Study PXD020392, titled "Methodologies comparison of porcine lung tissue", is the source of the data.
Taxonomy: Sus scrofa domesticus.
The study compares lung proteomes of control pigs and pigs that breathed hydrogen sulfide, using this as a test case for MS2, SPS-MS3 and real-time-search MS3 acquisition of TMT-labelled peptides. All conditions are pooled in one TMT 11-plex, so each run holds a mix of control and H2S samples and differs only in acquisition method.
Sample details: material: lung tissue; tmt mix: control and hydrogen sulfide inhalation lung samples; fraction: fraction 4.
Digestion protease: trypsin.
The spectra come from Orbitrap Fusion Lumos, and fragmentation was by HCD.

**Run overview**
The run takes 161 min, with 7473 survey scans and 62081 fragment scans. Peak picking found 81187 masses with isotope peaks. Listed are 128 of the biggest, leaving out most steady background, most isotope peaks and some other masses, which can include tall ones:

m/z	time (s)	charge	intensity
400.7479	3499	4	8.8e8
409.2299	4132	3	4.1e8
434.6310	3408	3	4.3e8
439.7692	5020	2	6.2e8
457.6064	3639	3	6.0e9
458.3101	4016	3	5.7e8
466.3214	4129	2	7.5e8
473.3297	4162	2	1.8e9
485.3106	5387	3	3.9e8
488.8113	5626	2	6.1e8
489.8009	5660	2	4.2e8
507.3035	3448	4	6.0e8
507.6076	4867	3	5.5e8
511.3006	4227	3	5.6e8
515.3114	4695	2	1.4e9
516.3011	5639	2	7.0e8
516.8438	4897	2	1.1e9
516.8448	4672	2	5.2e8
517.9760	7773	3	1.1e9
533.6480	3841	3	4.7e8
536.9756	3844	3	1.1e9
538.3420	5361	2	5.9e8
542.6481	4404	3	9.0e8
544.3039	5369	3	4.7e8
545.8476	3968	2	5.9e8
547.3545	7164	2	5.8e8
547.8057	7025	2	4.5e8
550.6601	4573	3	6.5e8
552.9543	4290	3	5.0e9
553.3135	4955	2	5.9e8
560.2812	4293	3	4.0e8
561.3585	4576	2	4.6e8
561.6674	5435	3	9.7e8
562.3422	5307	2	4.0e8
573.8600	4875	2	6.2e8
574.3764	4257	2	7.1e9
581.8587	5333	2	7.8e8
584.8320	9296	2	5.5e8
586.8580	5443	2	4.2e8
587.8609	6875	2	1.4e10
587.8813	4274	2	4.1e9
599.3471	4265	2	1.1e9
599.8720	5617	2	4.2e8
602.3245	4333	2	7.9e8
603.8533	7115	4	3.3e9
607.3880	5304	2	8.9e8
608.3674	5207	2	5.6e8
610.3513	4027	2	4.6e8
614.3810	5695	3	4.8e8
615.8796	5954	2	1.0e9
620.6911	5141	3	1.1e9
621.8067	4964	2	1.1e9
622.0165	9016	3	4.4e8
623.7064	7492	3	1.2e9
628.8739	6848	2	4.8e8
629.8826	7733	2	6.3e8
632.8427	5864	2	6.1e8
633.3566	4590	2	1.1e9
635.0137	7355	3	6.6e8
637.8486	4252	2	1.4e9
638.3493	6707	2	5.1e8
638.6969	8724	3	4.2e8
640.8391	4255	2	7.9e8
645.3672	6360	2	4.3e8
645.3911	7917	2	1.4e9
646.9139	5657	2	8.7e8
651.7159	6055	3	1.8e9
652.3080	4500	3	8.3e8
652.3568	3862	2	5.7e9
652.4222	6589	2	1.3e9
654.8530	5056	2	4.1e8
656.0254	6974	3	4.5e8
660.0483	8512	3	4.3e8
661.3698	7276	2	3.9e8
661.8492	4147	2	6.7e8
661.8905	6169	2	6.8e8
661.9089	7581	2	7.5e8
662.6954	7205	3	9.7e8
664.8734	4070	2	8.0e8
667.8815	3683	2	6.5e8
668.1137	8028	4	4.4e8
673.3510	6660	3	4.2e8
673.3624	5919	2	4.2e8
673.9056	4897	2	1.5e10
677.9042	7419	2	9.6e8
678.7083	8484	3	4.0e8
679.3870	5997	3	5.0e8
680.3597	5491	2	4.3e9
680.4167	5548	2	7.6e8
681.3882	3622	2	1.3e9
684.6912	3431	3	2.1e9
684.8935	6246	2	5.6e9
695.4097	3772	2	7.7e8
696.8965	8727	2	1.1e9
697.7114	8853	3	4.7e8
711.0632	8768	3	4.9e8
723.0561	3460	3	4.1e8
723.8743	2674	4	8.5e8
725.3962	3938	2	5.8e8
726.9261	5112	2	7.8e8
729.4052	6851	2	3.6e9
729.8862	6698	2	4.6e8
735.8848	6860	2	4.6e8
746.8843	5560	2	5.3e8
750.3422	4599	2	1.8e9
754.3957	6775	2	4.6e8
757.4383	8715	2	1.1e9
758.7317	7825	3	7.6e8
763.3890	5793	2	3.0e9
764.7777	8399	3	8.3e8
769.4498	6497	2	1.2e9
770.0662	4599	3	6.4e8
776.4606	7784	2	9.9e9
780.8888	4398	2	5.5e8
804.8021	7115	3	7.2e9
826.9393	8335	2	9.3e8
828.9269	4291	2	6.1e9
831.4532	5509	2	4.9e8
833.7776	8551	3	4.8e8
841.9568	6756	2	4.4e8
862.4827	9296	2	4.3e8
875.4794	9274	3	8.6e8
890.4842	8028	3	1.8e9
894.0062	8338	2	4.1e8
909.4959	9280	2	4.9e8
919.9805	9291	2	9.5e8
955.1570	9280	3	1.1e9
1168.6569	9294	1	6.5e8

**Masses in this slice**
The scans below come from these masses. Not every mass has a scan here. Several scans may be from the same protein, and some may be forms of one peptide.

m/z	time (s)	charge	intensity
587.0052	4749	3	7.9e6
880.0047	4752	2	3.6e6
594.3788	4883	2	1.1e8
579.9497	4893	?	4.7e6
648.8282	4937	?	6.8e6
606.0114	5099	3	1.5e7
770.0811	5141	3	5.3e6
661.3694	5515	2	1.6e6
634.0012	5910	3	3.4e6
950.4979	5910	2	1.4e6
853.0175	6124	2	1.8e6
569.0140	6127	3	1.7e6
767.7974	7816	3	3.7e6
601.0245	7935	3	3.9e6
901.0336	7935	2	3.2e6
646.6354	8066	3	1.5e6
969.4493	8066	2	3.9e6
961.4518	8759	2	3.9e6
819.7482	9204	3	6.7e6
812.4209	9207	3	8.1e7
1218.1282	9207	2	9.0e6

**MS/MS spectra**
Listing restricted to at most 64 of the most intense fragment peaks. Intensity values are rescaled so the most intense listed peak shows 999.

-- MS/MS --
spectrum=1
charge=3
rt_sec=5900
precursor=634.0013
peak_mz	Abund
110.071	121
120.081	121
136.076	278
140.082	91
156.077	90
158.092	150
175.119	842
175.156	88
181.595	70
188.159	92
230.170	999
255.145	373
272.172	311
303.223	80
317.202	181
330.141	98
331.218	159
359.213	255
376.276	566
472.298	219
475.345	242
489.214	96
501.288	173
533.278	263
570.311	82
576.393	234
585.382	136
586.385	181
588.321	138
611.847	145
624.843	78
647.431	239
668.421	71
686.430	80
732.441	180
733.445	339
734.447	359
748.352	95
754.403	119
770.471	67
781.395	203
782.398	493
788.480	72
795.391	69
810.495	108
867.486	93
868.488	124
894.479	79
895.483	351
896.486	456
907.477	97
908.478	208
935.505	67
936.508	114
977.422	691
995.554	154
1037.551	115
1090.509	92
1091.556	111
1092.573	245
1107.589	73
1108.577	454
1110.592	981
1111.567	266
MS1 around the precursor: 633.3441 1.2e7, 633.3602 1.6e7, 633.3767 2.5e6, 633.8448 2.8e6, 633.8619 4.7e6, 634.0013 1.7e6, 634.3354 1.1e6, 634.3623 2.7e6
Proposed sequence: [TMT6plex]-SPSSC[Carbamidomethyl]NDLYATVK[TMT6plex]
Reliability: very high
Other candidates: -
Source protein: Phosphoprotein membrane anchor with glycosphingolipid microdomains 1 (A0A4X1UCH3)
Interpreted peaks:
136.076 immonium Y
230.170 cleaved tag
317.202 b1
376.276 y1
475.345 y2
501.288 b3
570.311 b4-H2O
576.393 y3
588.321 b4
647.431 y4
748.352 b5
810.495 y5
977.422 b7
1090.509 b8
Likely also present: [TMT6plex]-TSDTFLVPR [z=2] - y1 175.119, y2 272.172, b3 533.278, y6 732.441, b5 781.395, b6 894.479

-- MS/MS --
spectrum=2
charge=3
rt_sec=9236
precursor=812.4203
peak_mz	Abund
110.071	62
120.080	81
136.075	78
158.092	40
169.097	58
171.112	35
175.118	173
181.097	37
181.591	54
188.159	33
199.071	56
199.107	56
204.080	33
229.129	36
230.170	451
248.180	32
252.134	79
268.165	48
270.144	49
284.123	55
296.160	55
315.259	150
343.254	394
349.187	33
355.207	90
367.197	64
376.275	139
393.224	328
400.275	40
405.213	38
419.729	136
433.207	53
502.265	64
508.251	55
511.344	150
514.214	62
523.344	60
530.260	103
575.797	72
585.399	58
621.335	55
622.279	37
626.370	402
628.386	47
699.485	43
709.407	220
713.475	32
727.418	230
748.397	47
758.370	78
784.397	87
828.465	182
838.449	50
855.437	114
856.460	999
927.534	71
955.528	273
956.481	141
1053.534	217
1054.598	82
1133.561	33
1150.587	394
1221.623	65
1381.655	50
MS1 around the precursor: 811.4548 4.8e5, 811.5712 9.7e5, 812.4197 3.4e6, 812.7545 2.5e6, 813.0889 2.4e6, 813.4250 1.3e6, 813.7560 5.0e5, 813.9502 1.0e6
Proposed sequence: [TMT6plex]-LPADTEVVC[Carbamidomethyl]APPTAYIDFAR
Reliability: very high
Other candidates: -
Source protein: Triosephosphate isomerase (TPI1, Q29371)
Interpreted peaks:
120.080 immonium F
136.075 immonium Y
158.092 y1-NH3
169.097 int(PA)
171.112 int(PT-CO)
175.118 y1
181.097 int(PT-H2O)
199.107 int(PT)
229.129 y2-NH3
230.170 cleaved tag
252.134 int(PTA-H2O)
270.144 int(PTA)
284.123 int(PAD)
296.160 int(PPT)
315.259 a1
343.254 b1
367.197 int(APPT)
393.224 y3
433.207 int(PTAY)
508.251 y4
511.344 b3
514.214 int(PADTE)
530.260 int(PPTAY)
575.797 y10^2
621.335 y5
626.370 b4
709.407 b5-H2O
727.418 b5
784.397 y6
828.465 a6
838.449 b6-H2O
855.437 y7
856.460 b6
927.534 a7
955.528 b7
956.481 y8
1053.534 y9
1054.598 b8
1133.561 y10-NH3
1150.587 y10
1221.623 y11
1381.655 y12

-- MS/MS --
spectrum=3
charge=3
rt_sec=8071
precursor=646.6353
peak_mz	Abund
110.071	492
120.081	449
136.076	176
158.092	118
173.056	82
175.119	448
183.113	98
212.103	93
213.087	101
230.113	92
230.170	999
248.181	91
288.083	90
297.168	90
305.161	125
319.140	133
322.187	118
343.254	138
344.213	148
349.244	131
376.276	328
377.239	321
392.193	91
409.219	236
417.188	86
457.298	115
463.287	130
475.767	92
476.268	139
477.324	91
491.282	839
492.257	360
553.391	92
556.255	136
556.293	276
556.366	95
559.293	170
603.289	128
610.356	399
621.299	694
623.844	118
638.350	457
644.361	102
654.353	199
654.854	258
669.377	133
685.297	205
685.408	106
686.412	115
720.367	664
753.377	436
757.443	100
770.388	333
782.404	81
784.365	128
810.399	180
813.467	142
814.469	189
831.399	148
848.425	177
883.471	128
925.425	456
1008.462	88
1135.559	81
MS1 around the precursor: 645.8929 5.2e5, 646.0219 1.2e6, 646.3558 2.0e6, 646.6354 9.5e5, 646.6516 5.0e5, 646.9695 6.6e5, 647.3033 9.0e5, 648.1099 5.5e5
Proposed sequence: [TMT6plex]-FNFN[Deamidated]GDTQVEM[Oxidation]SFR
Reliability: very high
Other candidates: -
Source protein: Sorbin and SH3 domain containing 1 (SORBS1, A0A8D0SML5)
Interpreted peaks:
120.081 immonium F
158.092 y1-NH3
175.119 y1
230.170 cleaved tag
288.083 int(N[Deamidated]GD)
305.161 y2-NH3
322.187 y2
349.244 a1
377.239 b1
392.193 y3-NH3
409.219 y3
463.287 a2
491.282 b2
492.257 y4-CH4SO
556.255 y4
610.356 a3
621.299 y5-CH4SO
638.350 b3
685.297 y5
720.367 y6-CH4SO
753.377 b4
782.404 a5
784.365 y6
810.399 b5
848.425 y7-CH4SO
925.425 b6
1008.462 b7-H2O

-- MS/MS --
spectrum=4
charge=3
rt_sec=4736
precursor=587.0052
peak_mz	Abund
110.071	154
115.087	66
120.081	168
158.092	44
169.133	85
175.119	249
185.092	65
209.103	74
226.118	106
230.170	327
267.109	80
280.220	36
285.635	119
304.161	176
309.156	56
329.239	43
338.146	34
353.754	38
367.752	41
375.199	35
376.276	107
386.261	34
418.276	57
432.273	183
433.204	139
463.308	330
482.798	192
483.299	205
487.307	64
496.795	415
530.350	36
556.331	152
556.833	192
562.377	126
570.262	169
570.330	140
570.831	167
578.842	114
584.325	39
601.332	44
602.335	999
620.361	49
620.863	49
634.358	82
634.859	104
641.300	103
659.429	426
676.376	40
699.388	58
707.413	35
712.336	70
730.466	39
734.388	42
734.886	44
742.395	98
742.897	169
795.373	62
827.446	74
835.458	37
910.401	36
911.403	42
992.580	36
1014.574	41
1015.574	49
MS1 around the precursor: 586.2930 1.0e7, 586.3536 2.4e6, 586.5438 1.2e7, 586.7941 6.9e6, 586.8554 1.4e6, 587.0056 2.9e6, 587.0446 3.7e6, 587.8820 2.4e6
Proposed sequence: [TMT6plex]-VGTDPQTTAPVSK[TMT6plex]
Reliability: very high
Other candidates: -
Source protein: Sorbin and SH3 domain containing 1 (SORBS1, A0A8D0SML5)
Interpreted peaks:
230.170 cleaved tag
329.239 b1
376.276 y1
386.261 b2
463.308 y2
487.307 b3
562.377 y3
570.330 y9-H2O^2
570.831 y9-NH3^2
584.325 b4-H2O
602.335 b4
659.429 y4
699.388 b5
730.466 y5
827.446 b6

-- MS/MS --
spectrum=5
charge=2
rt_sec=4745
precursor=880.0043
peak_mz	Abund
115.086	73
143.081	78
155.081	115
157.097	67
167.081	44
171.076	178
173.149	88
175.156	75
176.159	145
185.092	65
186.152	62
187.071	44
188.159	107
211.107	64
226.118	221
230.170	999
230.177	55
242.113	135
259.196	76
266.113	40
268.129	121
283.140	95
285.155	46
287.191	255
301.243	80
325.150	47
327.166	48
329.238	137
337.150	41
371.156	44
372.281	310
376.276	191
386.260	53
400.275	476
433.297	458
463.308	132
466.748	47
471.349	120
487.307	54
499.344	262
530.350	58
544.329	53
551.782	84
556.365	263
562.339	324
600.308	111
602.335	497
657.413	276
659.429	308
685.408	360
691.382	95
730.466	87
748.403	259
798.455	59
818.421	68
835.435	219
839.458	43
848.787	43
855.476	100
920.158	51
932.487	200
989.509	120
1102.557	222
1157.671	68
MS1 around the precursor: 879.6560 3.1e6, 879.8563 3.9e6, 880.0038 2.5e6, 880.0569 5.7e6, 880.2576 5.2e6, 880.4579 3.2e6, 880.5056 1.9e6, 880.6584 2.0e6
The same neutral mass as scan 4, at another charge and at about the same time. Recurring here: that scan's b1, b2, b3, b4, y1, y2, y4 and y5.
Proposed sequence: [TMT6plex]-VGTDPQTTAPVSK[TMT6plex]
Reliability: very high
Other candidates: -
Source protein: Sorbin and SH3 domain containing 1 (SORBS1, A0A8D0SML5)
Interpreted peaks:
230.170 cleaved tag
301.243 a1
329.238 b1
376.276 y1
386.260 b2
463.308 y2
487.307 b3
602.335 b4
659.429 y4
730.466 y5
1157.671 y9

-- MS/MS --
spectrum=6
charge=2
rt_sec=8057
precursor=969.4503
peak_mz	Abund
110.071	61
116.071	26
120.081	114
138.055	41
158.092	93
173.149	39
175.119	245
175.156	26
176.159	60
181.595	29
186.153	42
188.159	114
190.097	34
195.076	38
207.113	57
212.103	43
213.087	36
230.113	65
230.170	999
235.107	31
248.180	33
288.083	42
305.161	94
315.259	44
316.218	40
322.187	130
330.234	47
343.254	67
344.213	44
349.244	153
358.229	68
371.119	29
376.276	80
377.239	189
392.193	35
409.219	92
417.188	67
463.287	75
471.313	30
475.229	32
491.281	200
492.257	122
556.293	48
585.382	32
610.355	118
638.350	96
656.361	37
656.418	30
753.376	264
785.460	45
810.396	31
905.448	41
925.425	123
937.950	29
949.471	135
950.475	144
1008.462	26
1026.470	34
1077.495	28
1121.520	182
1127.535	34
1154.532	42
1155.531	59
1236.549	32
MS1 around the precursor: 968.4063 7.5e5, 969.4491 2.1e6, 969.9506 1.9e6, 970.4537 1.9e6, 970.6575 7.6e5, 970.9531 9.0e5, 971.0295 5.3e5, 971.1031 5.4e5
Same neutral mass as scan 3, at another charge and at about the same time. The peaks in common include that scan's b2, b3, b4, b5, b6, y1, y2 and y3.
Proposed sequence: [TMT6plex]-FNFN[Deamidated]GDTQVEM[Oxidation]SFR
Reliability: very high
Other candidates: -
Source protein: Sorbin and SH3 domain containing 1 (SORBS1, A0A8D0SML5)
Interpreted peaks:
120.081 immonium F
158.092 y1-NH3
175.119 y1
230.170 cleaved tag
288.083 int(N[Deamidated]GD)
305.161 y2-NH3
322.187 y2
349.244 a1
377.239 b1
392.193 y3-NH3
409.219 y3
463.287 a2
491.281 b2
492.257 y4-CH4SO
610.355 a3
638.350 b3
753.376 b4
810.396 b5
925.425 b6
949.471 y8-CH4SO
950.475 y8-CH4SO 13C
1008.462 b7-H2O
1026.470 b7
1121.520 y10-CH4SO
1154.532 b8
1155.531 b8 13C
1236.549 y11-CH4SO

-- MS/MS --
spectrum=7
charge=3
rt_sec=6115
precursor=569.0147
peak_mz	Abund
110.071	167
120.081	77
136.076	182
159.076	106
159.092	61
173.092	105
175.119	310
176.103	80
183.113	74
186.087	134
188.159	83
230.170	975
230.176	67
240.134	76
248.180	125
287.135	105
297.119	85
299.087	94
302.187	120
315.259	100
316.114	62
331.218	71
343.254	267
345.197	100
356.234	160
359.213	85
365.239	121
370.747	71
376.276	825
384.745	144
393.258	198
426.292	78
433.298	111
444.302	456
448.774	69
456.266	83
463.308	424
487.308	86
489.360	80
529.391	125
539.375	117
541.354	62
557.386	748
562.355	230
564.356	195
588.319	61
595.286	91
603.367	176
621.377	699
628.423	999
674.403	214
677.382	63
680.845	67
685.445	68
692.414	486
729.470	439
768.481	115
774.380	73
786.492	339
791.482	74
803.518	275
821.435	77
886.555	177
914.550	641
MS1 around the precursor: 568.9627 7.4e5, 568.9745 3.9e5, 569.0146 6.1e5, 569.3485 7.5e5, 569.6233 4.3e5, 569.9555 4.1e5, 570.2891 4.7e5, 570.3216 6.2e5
Proposed sequence: [TMT6plex]-ITIATGQVAGTSK[TMT6plex]
Reliability: very high
Other candidates: -
Source protein: EMAP like 1 (EML1, A0A8D1S8J1)
Interpreted peaks:
159.076 int(TG)
173.092 int(AT)
186.087 int(GQ)
230.170 cleaved tag
287.135 int(TGQ)
302.187 y4-H2O^2
315.259 a1
343.254 b1
376.276 y1
426.292 b2-H2O
444.302 b2
463.308 y2
529.391 a3
539.375 b3-H2O
557.386 b3
564.356 y3
603.367 y4-H2O
621.377 y4
628.423 b4
674.403 y5-H2O
692.414 y5
729.470 b5
768.481 b6-H2O
786.492 b6
791.482 y6
886.555 a7
914.550 b7

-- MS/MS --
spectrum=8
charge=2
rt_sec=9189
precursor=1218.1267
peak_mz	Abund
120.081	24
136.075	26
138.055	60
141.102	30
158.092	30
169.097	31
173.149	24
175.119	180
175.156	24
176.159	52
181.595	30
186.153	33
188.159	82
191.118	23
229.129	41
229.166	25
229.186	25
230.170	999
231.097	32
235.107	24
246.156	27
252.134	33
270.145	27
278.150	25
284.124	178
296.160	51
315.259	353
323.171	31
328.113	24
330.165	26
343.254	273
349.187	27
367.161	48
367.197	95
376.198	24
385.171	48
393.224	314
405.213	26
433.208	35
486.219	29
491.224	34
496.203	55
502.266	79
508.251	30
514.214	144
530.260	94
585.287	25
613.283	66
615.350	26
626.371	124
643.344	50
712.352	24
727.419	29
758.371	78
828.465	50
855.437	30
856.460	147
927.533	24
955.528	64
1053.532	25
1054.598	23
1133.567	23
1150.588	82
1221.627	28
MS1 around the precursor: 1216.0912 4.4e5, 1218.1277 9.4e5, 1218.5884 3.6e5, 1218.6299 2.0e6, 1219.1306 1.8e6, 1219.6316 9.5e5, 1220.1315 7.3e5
Same neutral mass as scan 2, in a different charge state. Recurring here: that scan's b8, y1, y3, y4, y7, y9, y10 and y11.
Proposed sequence: [TMT6plex]-LPADTEVVC[Carbamidomethyl]APPTAYIDFAR
Reliability: very high
Other candidates: -
Source protein: Triosephosphate isomerase (TPI1, Q29371)
Interpreted peaks:
120.081 immonium F
136.075 immonium Y
158.092 y1-NH3
175.119 y1
229.129 y2-NH3
230.170 cleaved tag
246.156 y2
252.134 int(PTA-H2O)
270.145 int(PTA)
278.150 int(PPT-H2O)
284.124 int(PAD)
296.160 int(PPT)
315.259 a1
330.165 int(TEV)
343.254 b1
367.197 int(APPT)
376.198 y3-NH3
385.171 int(PADT)
393.224 y3
433.208 int(PTAY)
491.224 y4-NH3
508.251 y4
514.214 int(PADTE)
530.260 int(PPTAY)
613.283 int(PADTEV)
626.371 b4
643.344 int(PPTAYI)
727.419 b5
828.465 a6
855.437 y7
856.460 b6
927.533 a7
955.528 b7
1053.532 y9
1054.598 b8
1133.567 y10-NH3
1150.588 y10
1221.627 y11

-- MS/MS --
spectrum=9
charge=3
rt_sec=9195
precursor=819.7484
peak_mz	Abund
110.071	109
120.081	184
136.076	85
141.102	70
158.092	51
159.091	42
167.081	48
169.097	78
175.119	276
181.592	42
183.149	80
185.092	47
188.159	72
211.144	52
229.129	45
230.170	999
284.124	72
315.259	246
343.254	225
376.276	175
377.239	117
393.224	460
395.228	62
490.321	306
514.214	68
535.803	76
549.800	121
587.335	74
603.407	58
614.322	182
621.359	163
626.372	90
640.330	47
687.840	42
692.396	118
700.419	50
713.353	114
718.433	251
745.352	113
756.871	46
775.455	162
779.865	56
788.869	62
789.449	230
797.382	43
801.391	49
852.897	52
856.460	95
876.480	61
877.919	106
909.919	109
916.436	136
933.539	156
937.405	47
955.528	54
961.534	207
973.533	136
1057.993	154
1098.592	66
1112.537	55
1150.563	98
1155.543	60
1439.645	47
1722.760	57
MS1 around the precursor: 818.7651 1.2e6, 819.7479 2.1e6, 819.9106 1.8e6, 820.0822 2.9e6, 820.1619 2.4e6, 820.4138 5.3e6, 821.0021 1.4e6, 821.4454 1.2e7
Proposed sequence: no peptide assigned

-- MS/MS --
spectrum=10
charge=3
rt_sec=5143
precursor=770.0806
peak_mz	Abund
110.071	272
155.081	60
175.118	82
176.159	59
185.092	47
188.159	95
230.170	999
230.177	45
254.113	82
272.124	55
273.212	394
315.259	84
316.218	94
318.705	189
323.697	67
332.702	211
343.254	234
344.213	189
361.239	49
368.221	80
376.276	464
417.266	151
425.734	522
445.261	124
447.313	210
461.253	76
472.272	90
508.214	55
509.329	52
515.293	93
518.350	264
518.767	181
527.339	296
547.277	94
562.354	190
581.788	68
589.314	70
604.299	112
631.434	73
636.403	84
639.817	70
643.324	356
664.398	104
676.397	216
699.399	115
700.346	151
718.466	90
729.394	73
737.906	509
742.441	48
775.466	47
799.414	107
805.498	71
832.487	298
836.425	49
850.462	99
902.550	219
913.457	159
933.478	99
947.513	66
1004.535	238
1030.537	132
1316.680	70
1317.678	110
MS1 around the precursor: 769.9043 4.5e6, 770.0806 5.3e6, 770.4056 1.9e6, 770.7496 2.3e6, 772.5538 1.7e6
Proposed sequence: [TMT6plex]-LPSHADAN[Deamidated]GNAQPSSLAAK[TMT6plex]
Reliability: very high
Other candidates: -
Source protein: Sorbin and SH3 domain containing 1 (SORBS1, A0A8D0SML5)
Interpreted peaks:
110.071 immonium H
230.170 cleaved tag
254.113 int(PSS-H2O)
272.124 int(PSS)
315.259 a1
316.218 y4^2
323.697 b4-H2O^2
332.702 b4^2
343.254 b1
368.221 b5^2
376.276 y1
425.734 b6^2
447.313 y2
461.253 b7^2
508.214 int(PSHAD)
509.329 b3-H2O
518.350 y3
518.767 b8^2
527.339 b3
547.277 b9^2
604.299 b10^2
631.434 y4
636.403 a4
639.817 b11^2
664.398 b4
718.466 y5
805.498 y6
850.462 b6
902.550 y7

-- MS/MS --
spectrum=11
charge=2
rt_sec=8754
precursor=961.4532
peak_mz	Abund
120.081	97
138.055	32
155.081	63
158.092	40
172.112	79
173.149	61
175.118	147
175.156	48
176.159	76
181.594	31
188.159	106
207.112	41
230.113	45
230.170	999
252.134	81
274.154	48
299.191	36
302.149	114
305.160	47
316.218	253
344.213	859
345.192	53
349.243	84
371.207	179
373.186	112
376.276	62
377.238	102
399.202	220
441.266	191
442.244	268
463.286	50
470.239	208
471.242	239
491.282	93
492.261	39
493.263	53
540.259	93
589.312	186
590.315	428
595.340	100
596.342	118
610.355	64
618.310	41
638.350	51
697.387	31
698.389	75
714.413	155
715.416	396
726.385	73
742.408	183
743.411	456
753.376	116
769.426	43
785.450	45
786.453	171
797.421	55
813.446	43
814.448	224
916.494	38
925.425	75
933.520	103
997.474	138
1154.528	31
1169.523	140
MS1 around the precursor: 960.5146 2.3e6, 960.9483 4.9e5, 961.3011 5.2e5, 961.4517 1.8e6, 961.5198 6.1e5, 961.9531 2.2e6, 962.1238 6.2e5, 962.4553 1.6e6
Against scan 3, the neutral mass is about 15.99 Da lighter. Shared peaks include scan 3's b1, b2, b3, b4, b6 and y1. Shifted by that mass: scan 3's y4 to 540.259.
Proposed sequence: [TMT6plex]-FNFN[Deamidated]GDTQVEMSFR
Reliability: very high
Other candidates: -
Source protein: Sorbin and SH3 domain containing 1 (SORBS1, A0A8D0SML5)
Interpreted peaks:
120.081 immonium F
158.092 y1-NH3
175.118 y1
230.170 cleaved tag
305.160 y2-NH3
349.243 a1
377.238 b1
463.286 a2
491.282 b2
540.259 y4
610.355 a3
638.350 b3
753.376 b4
925.425 b6
997.474 y8
1154.528 b8
1169.523 y10

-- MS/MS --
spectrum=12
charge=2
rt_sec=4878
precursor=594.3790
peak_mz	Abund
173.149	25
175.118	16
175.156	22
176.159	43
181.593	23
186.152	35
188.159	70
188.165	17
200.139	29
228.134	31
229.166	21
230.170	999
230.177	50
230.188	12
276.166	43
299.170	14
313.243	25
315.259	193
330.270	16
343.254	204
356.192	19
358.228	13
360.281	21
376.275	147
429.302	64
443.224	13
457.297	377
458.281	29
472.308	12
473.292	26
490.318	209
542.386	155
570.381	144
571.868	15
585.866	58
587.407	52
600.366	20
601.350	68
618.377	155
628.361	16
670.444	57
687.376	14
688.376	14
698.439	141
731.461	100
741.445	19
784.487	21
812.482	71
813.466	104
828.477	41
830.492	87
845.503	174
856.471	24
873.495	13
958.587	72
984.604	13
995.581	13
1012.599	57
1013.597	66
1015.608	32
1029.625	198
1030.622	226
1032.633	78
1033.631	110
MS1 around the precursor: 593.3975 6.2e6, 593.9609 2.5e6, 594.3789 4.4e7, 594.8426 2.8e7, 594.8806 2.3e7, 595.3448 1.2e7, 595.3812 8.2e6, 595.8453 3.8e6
Proposed sequence: [TMT6plex]-LNLAGNK[TMT6plex]
Reliability: moderate
Other candidates: -
Source protein: Leucine-rich repeat and guanylate kinase domain-containing protein (A0A8D2BZ78), if the peptide is right
Interpreted peaks:
200.139 int(NL-CO)
228.134 int(NL)
230.170 cleaved tag
299.170 int(NLA)
315.259 a1
343.254 b1
356.192 int(NLAG)
376.275 y1
429.302 a2
457.297 b2
472.308 y2-H2O
473.292 y2-NH3
490.318 y2
542.386 a3
570.381 b3
585.866 prec-NH3^2
600.366 y4-H2O
601.350 y4-NH3
618.377 y4
670.444 a5
698.439 b5
731.461 y5
784.487 a6
812.482 b6
828.477 y6-NH3
845.503 y6

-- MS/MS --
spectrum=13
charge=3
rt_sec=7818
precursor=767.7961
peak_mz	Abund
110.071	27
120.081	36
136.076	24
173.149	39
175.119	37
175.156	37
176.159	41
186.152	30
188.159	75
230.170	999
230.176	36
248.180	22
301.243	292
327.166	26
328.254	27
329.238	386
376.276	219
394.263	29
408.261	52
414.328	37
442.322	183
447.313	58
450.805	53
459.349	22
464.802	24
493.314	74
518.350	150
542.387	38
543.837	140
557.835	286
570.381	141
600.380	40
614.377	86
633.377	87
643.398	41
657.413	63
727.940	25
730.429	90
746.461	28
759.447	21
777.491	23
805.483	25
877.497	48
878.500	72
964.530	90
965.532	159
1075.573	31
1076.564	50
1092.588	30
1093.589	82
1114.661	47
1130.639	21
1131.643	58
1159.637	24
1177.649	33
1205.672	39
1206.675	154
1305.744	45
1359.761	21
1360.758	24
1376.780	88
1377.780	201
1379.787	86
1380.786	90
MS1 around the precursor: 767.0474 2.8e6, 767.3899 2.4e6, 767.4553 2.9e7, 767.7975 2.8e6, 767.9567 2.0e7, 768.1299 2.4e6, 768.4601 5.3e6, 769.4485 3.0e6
Proposed sequence: [TMT6plex]-K[TMT6plex]NNLGELINTLN[Deamidated]AAK[TMT6plex]
Reliability: very high
Other candidates: -
Source protein: Triosephosphate isomerase (TPI1, Q29371)
Interpreted peaks:
230.170 cleaved tag
376.276 y1
408.261 b3^2
447.313 y2
464.802 b4^2
493.314 b5^2
518.350 y3
557.835 b6^2
614.377 b7^2
633.377 y4
727.940 b9^2
746.461 y5
1114.661 b6

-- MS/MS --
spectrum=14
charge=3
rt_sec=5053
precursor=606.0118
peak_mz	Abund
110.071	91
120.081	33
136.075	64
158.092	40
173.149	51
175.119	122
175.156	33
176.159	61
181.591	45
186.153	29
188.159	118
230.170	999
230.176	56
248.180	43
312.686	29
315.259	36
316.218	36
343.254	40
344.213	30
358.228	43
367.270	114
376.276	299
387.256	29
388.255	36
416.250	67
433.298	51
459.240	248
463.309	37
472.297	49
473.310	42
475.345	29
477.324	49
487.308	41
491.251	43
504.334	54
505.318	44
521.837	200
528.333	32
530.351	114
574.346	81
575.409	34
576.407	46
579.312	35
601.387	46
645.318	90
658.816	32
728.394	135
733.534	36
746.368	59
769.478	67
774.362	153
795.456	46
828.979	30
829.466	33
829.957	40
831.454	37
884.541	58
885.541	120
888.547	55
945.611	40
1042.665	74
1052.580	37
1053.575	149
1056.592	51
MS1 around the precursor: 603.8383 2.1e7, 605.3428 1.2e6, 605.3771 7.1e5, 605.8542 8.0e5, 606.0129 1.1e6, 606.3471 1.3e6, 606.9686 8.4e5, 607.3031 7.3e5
Proposed sequence: [TMT6plex]-NDWEPPDK[TMT6plex]K[TMT6plex]
Reliability: very high
Other candidates: -
Source protein: Sorbin and SH3 domain containing 1 (SORBS1, A0A8D0SML5)
Interpreted peaks:
230.170 cleaved tag
316.218 a1
344.213 b1
367.270 y2^2
376.276 y1
459.240 b2
473.310 y4^2
521.837 y5^2
645.318 b3
728.394 y8-NH3^2
733.534 y2
746.368 a4
774.362 b4
945.611 y4
1042.665 y5

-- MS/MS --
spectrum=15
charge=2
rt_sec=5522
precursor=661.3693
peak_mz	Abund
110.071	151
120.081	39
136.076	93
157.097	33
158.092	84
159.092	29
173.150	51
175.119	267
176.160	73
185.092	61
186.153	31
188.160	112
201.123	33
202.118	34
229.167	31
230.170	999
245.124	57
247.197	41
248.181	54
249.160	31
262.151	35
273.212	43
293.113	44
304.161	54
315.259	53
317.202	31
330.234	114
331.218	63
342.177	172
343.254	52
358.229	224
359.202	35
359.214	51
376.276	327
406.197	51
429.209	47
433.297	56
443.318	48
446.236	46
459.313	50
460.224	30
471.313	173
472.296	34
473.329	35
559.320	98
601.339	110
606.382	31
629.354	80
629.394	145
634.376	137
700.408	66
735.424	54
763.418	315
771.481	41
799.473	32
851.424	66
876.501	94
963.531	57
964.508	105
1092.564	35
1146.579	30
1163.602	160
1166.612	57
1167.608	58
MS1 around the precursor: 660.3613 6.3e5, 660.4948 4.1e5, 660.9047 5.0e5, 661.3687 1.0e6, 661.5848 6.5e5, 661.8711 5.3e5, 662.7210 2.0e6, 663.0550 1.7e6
Proposed sequence: [TMT6plex]-QLYELSPSR
Reliability: very high
Other candidates: -
Source protein: Protein ABHD13 (ABHD13, A0A8D1KIZ1)
Interpreted peaks:
136.076 immonium Y
158.092 y1-NH3
175.119 y1
230.170 cleaved tag
245.124 y2-NH3
262.151 y2
330.234 a1
342.177 y3-NH3
358.229 b1
359.202 y3
406.197 int(LYE)
429.209 y4-NH3
443.318 a2
446.236 y4
471.313 b2
559.320 y5
606.382 a3
634.376 b3
735.424 a4
763.418 b4
851.424 y7
876.501 b5
963.531 b6
964.508 y8

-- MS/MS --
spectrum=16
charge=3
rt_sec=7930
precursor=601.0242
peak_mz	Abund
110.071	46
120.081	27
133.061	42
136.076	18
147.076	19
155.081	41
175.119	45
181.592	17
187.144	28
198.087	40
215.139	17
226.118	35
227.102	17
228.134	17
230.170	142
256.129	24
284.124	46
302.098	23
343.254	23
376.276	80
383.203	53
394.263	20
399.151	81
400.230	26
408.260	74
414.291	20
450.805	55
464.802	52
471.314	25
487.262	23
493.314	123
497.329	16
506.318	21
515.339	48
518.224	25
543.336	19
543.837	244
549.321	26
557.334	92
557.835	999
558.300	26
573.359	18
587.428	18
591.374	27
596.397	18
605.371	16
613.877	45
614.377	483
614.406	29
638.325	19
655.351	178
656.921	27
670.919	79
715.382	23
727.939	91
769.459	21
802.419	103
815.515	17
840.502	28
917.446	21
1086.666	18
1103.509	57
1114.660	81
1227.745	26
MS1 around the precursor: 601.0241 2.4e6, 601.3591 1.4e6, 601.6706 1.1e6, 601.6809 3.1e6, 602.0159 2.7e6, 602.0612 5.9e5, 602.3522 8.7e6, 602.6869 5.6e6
Compared with scan 13, this peptide measures about 500.32 Da lighter. Shared peaks include scan 13's b3^2, b4^2, b5^2, b6, b6^2, b7^2 and b9^2. Shifted by that mass: scan 13's y4 to 133.061 (y1 here).
Proposed sequence: [TMT6plex]-K[TMT6plex]NNLGELINTLN
Reliability: very high
Other candidates: -
Source protein: Triosephosphate isomerase (TPI1, Q29371)
Interpreted peaks:
133.061 y1
187.144 int(TL-CO)
215.139 int(TL)
228.134 y2-H2O
230.170 cleaved tag
408.260 b3^2
464.802 b4^2
493.314 b5^2
549.321 b6-NH3^2
557.835 b6^2
587.428 b1
605.371 b7-H2O^2
614.377 b7^2
670.919 b8^2
727.939 b9^2
769.459 b10-H2O^2
815.515 b3
1086.666 a6
1114.660 b6
1227.745 b7

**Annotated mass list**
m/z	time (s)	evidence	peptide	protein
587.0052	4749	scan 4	[TMT6plex]-VGTDPQTTAPVSK[TMT6plex]	SORBS1
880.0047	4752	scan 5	[TMT6plex]-VGTDPQTTAPVSK[TMT6plex]	SORBS1
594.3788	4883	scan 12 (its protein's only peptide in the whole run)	[TMT6plex]-LNLAGNK[TMT6plex] (uncertain)	Leucine-rich repeat and guanylate kinase domain-containing protein (A0A8D2BZ78), if the peptide is right (rests on one peptide)
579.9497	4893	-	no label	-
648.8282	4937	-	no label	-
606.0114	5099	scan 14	[TMT6plex]-NDWEPPDK[TMT6plex]K[TMT6plex]	SORBS1
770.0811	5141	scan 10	[TMT6plex]-LPSHADAN[Deamidated]GNAQPSSLAAK[TMT6plex]	SORBS1
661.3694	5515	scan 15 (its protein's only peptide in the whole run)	[TMT6plex]-QLYELSPSR	ABHD13 (rests on one peptide)
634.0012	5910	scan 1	[TMT6plex]-SPSSC[Carbamidomethyl]NDLYATVK[TMT6plex]	Phosphoprotein membrane anchor with glycosphingolipid microdomains 1 (A0A4X1UCH3)
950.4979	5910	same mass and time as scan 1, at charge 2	[TMT6plex]-SPSSC[Carbamidomethyl]NDLYATVK[TMT6plex]	Phosphoprotein membrane anchor with glycosphingolipid microdomains 1 (A0A4X1UCH3)
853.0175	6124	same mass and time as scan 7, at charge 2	[TMT6plex]-ITIATGQVAGTSK[TMT6plex]	EML1
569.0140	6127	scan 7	[TMT6plex]-ITIATGQVAGTSK[TMT6plex]	EML1
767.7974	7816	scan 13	[TMT6plex]-K[TMT6plex]NNLGELINTLN[Deamidated]AAK[TMT6plex]	TPI1
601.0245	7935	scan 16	[TMT6plex]-K[TMT6plex]NNLGELINTLN	TPI1
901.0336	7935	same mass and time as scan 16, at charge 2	[TMT6plex]-K[TMT6plex]NNLGELINTLN	TPI1
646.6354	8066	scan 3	[TMT6plex]-FNFN[Deamidated]GDTQVEM[Oxidation]SFR	SORBS1
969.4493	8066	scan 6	[TMT6plex]-FNFN[Deamidated]GDTQVEM[Oxidation]SFR	SORBS1
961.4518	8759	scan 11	[TMT6plex]-FNFN[Deamidated]GDTQVEMSFR	SORBS1
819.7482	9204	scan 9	no label	-
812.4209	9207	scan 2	[TMT6plex]-LPADTEVVC[Carbamidomethyl]APPTAYIDFAR	TPI1
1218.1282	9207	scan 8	[TMT6plex]-LPADTEVVC[Carbamidomethyl]APPTAYIDFAR	TPI1

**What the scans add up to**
- Scans 2, 8, 13 and 16: 3 peptides of Triosephosphate isomerase (TPI1, Q29371). These scans cover residues 19-53 of its 248 residues.
- Scans 3, 4, 5, 6, 10, 11 and 14: 4 peptides of Sorbin and SH3 domain containing 1 (SORBS1, A0A8D0SML5). These scans cover residues 226-244, 273-285, 503-511 and 1354-1367 of its 1766 residues.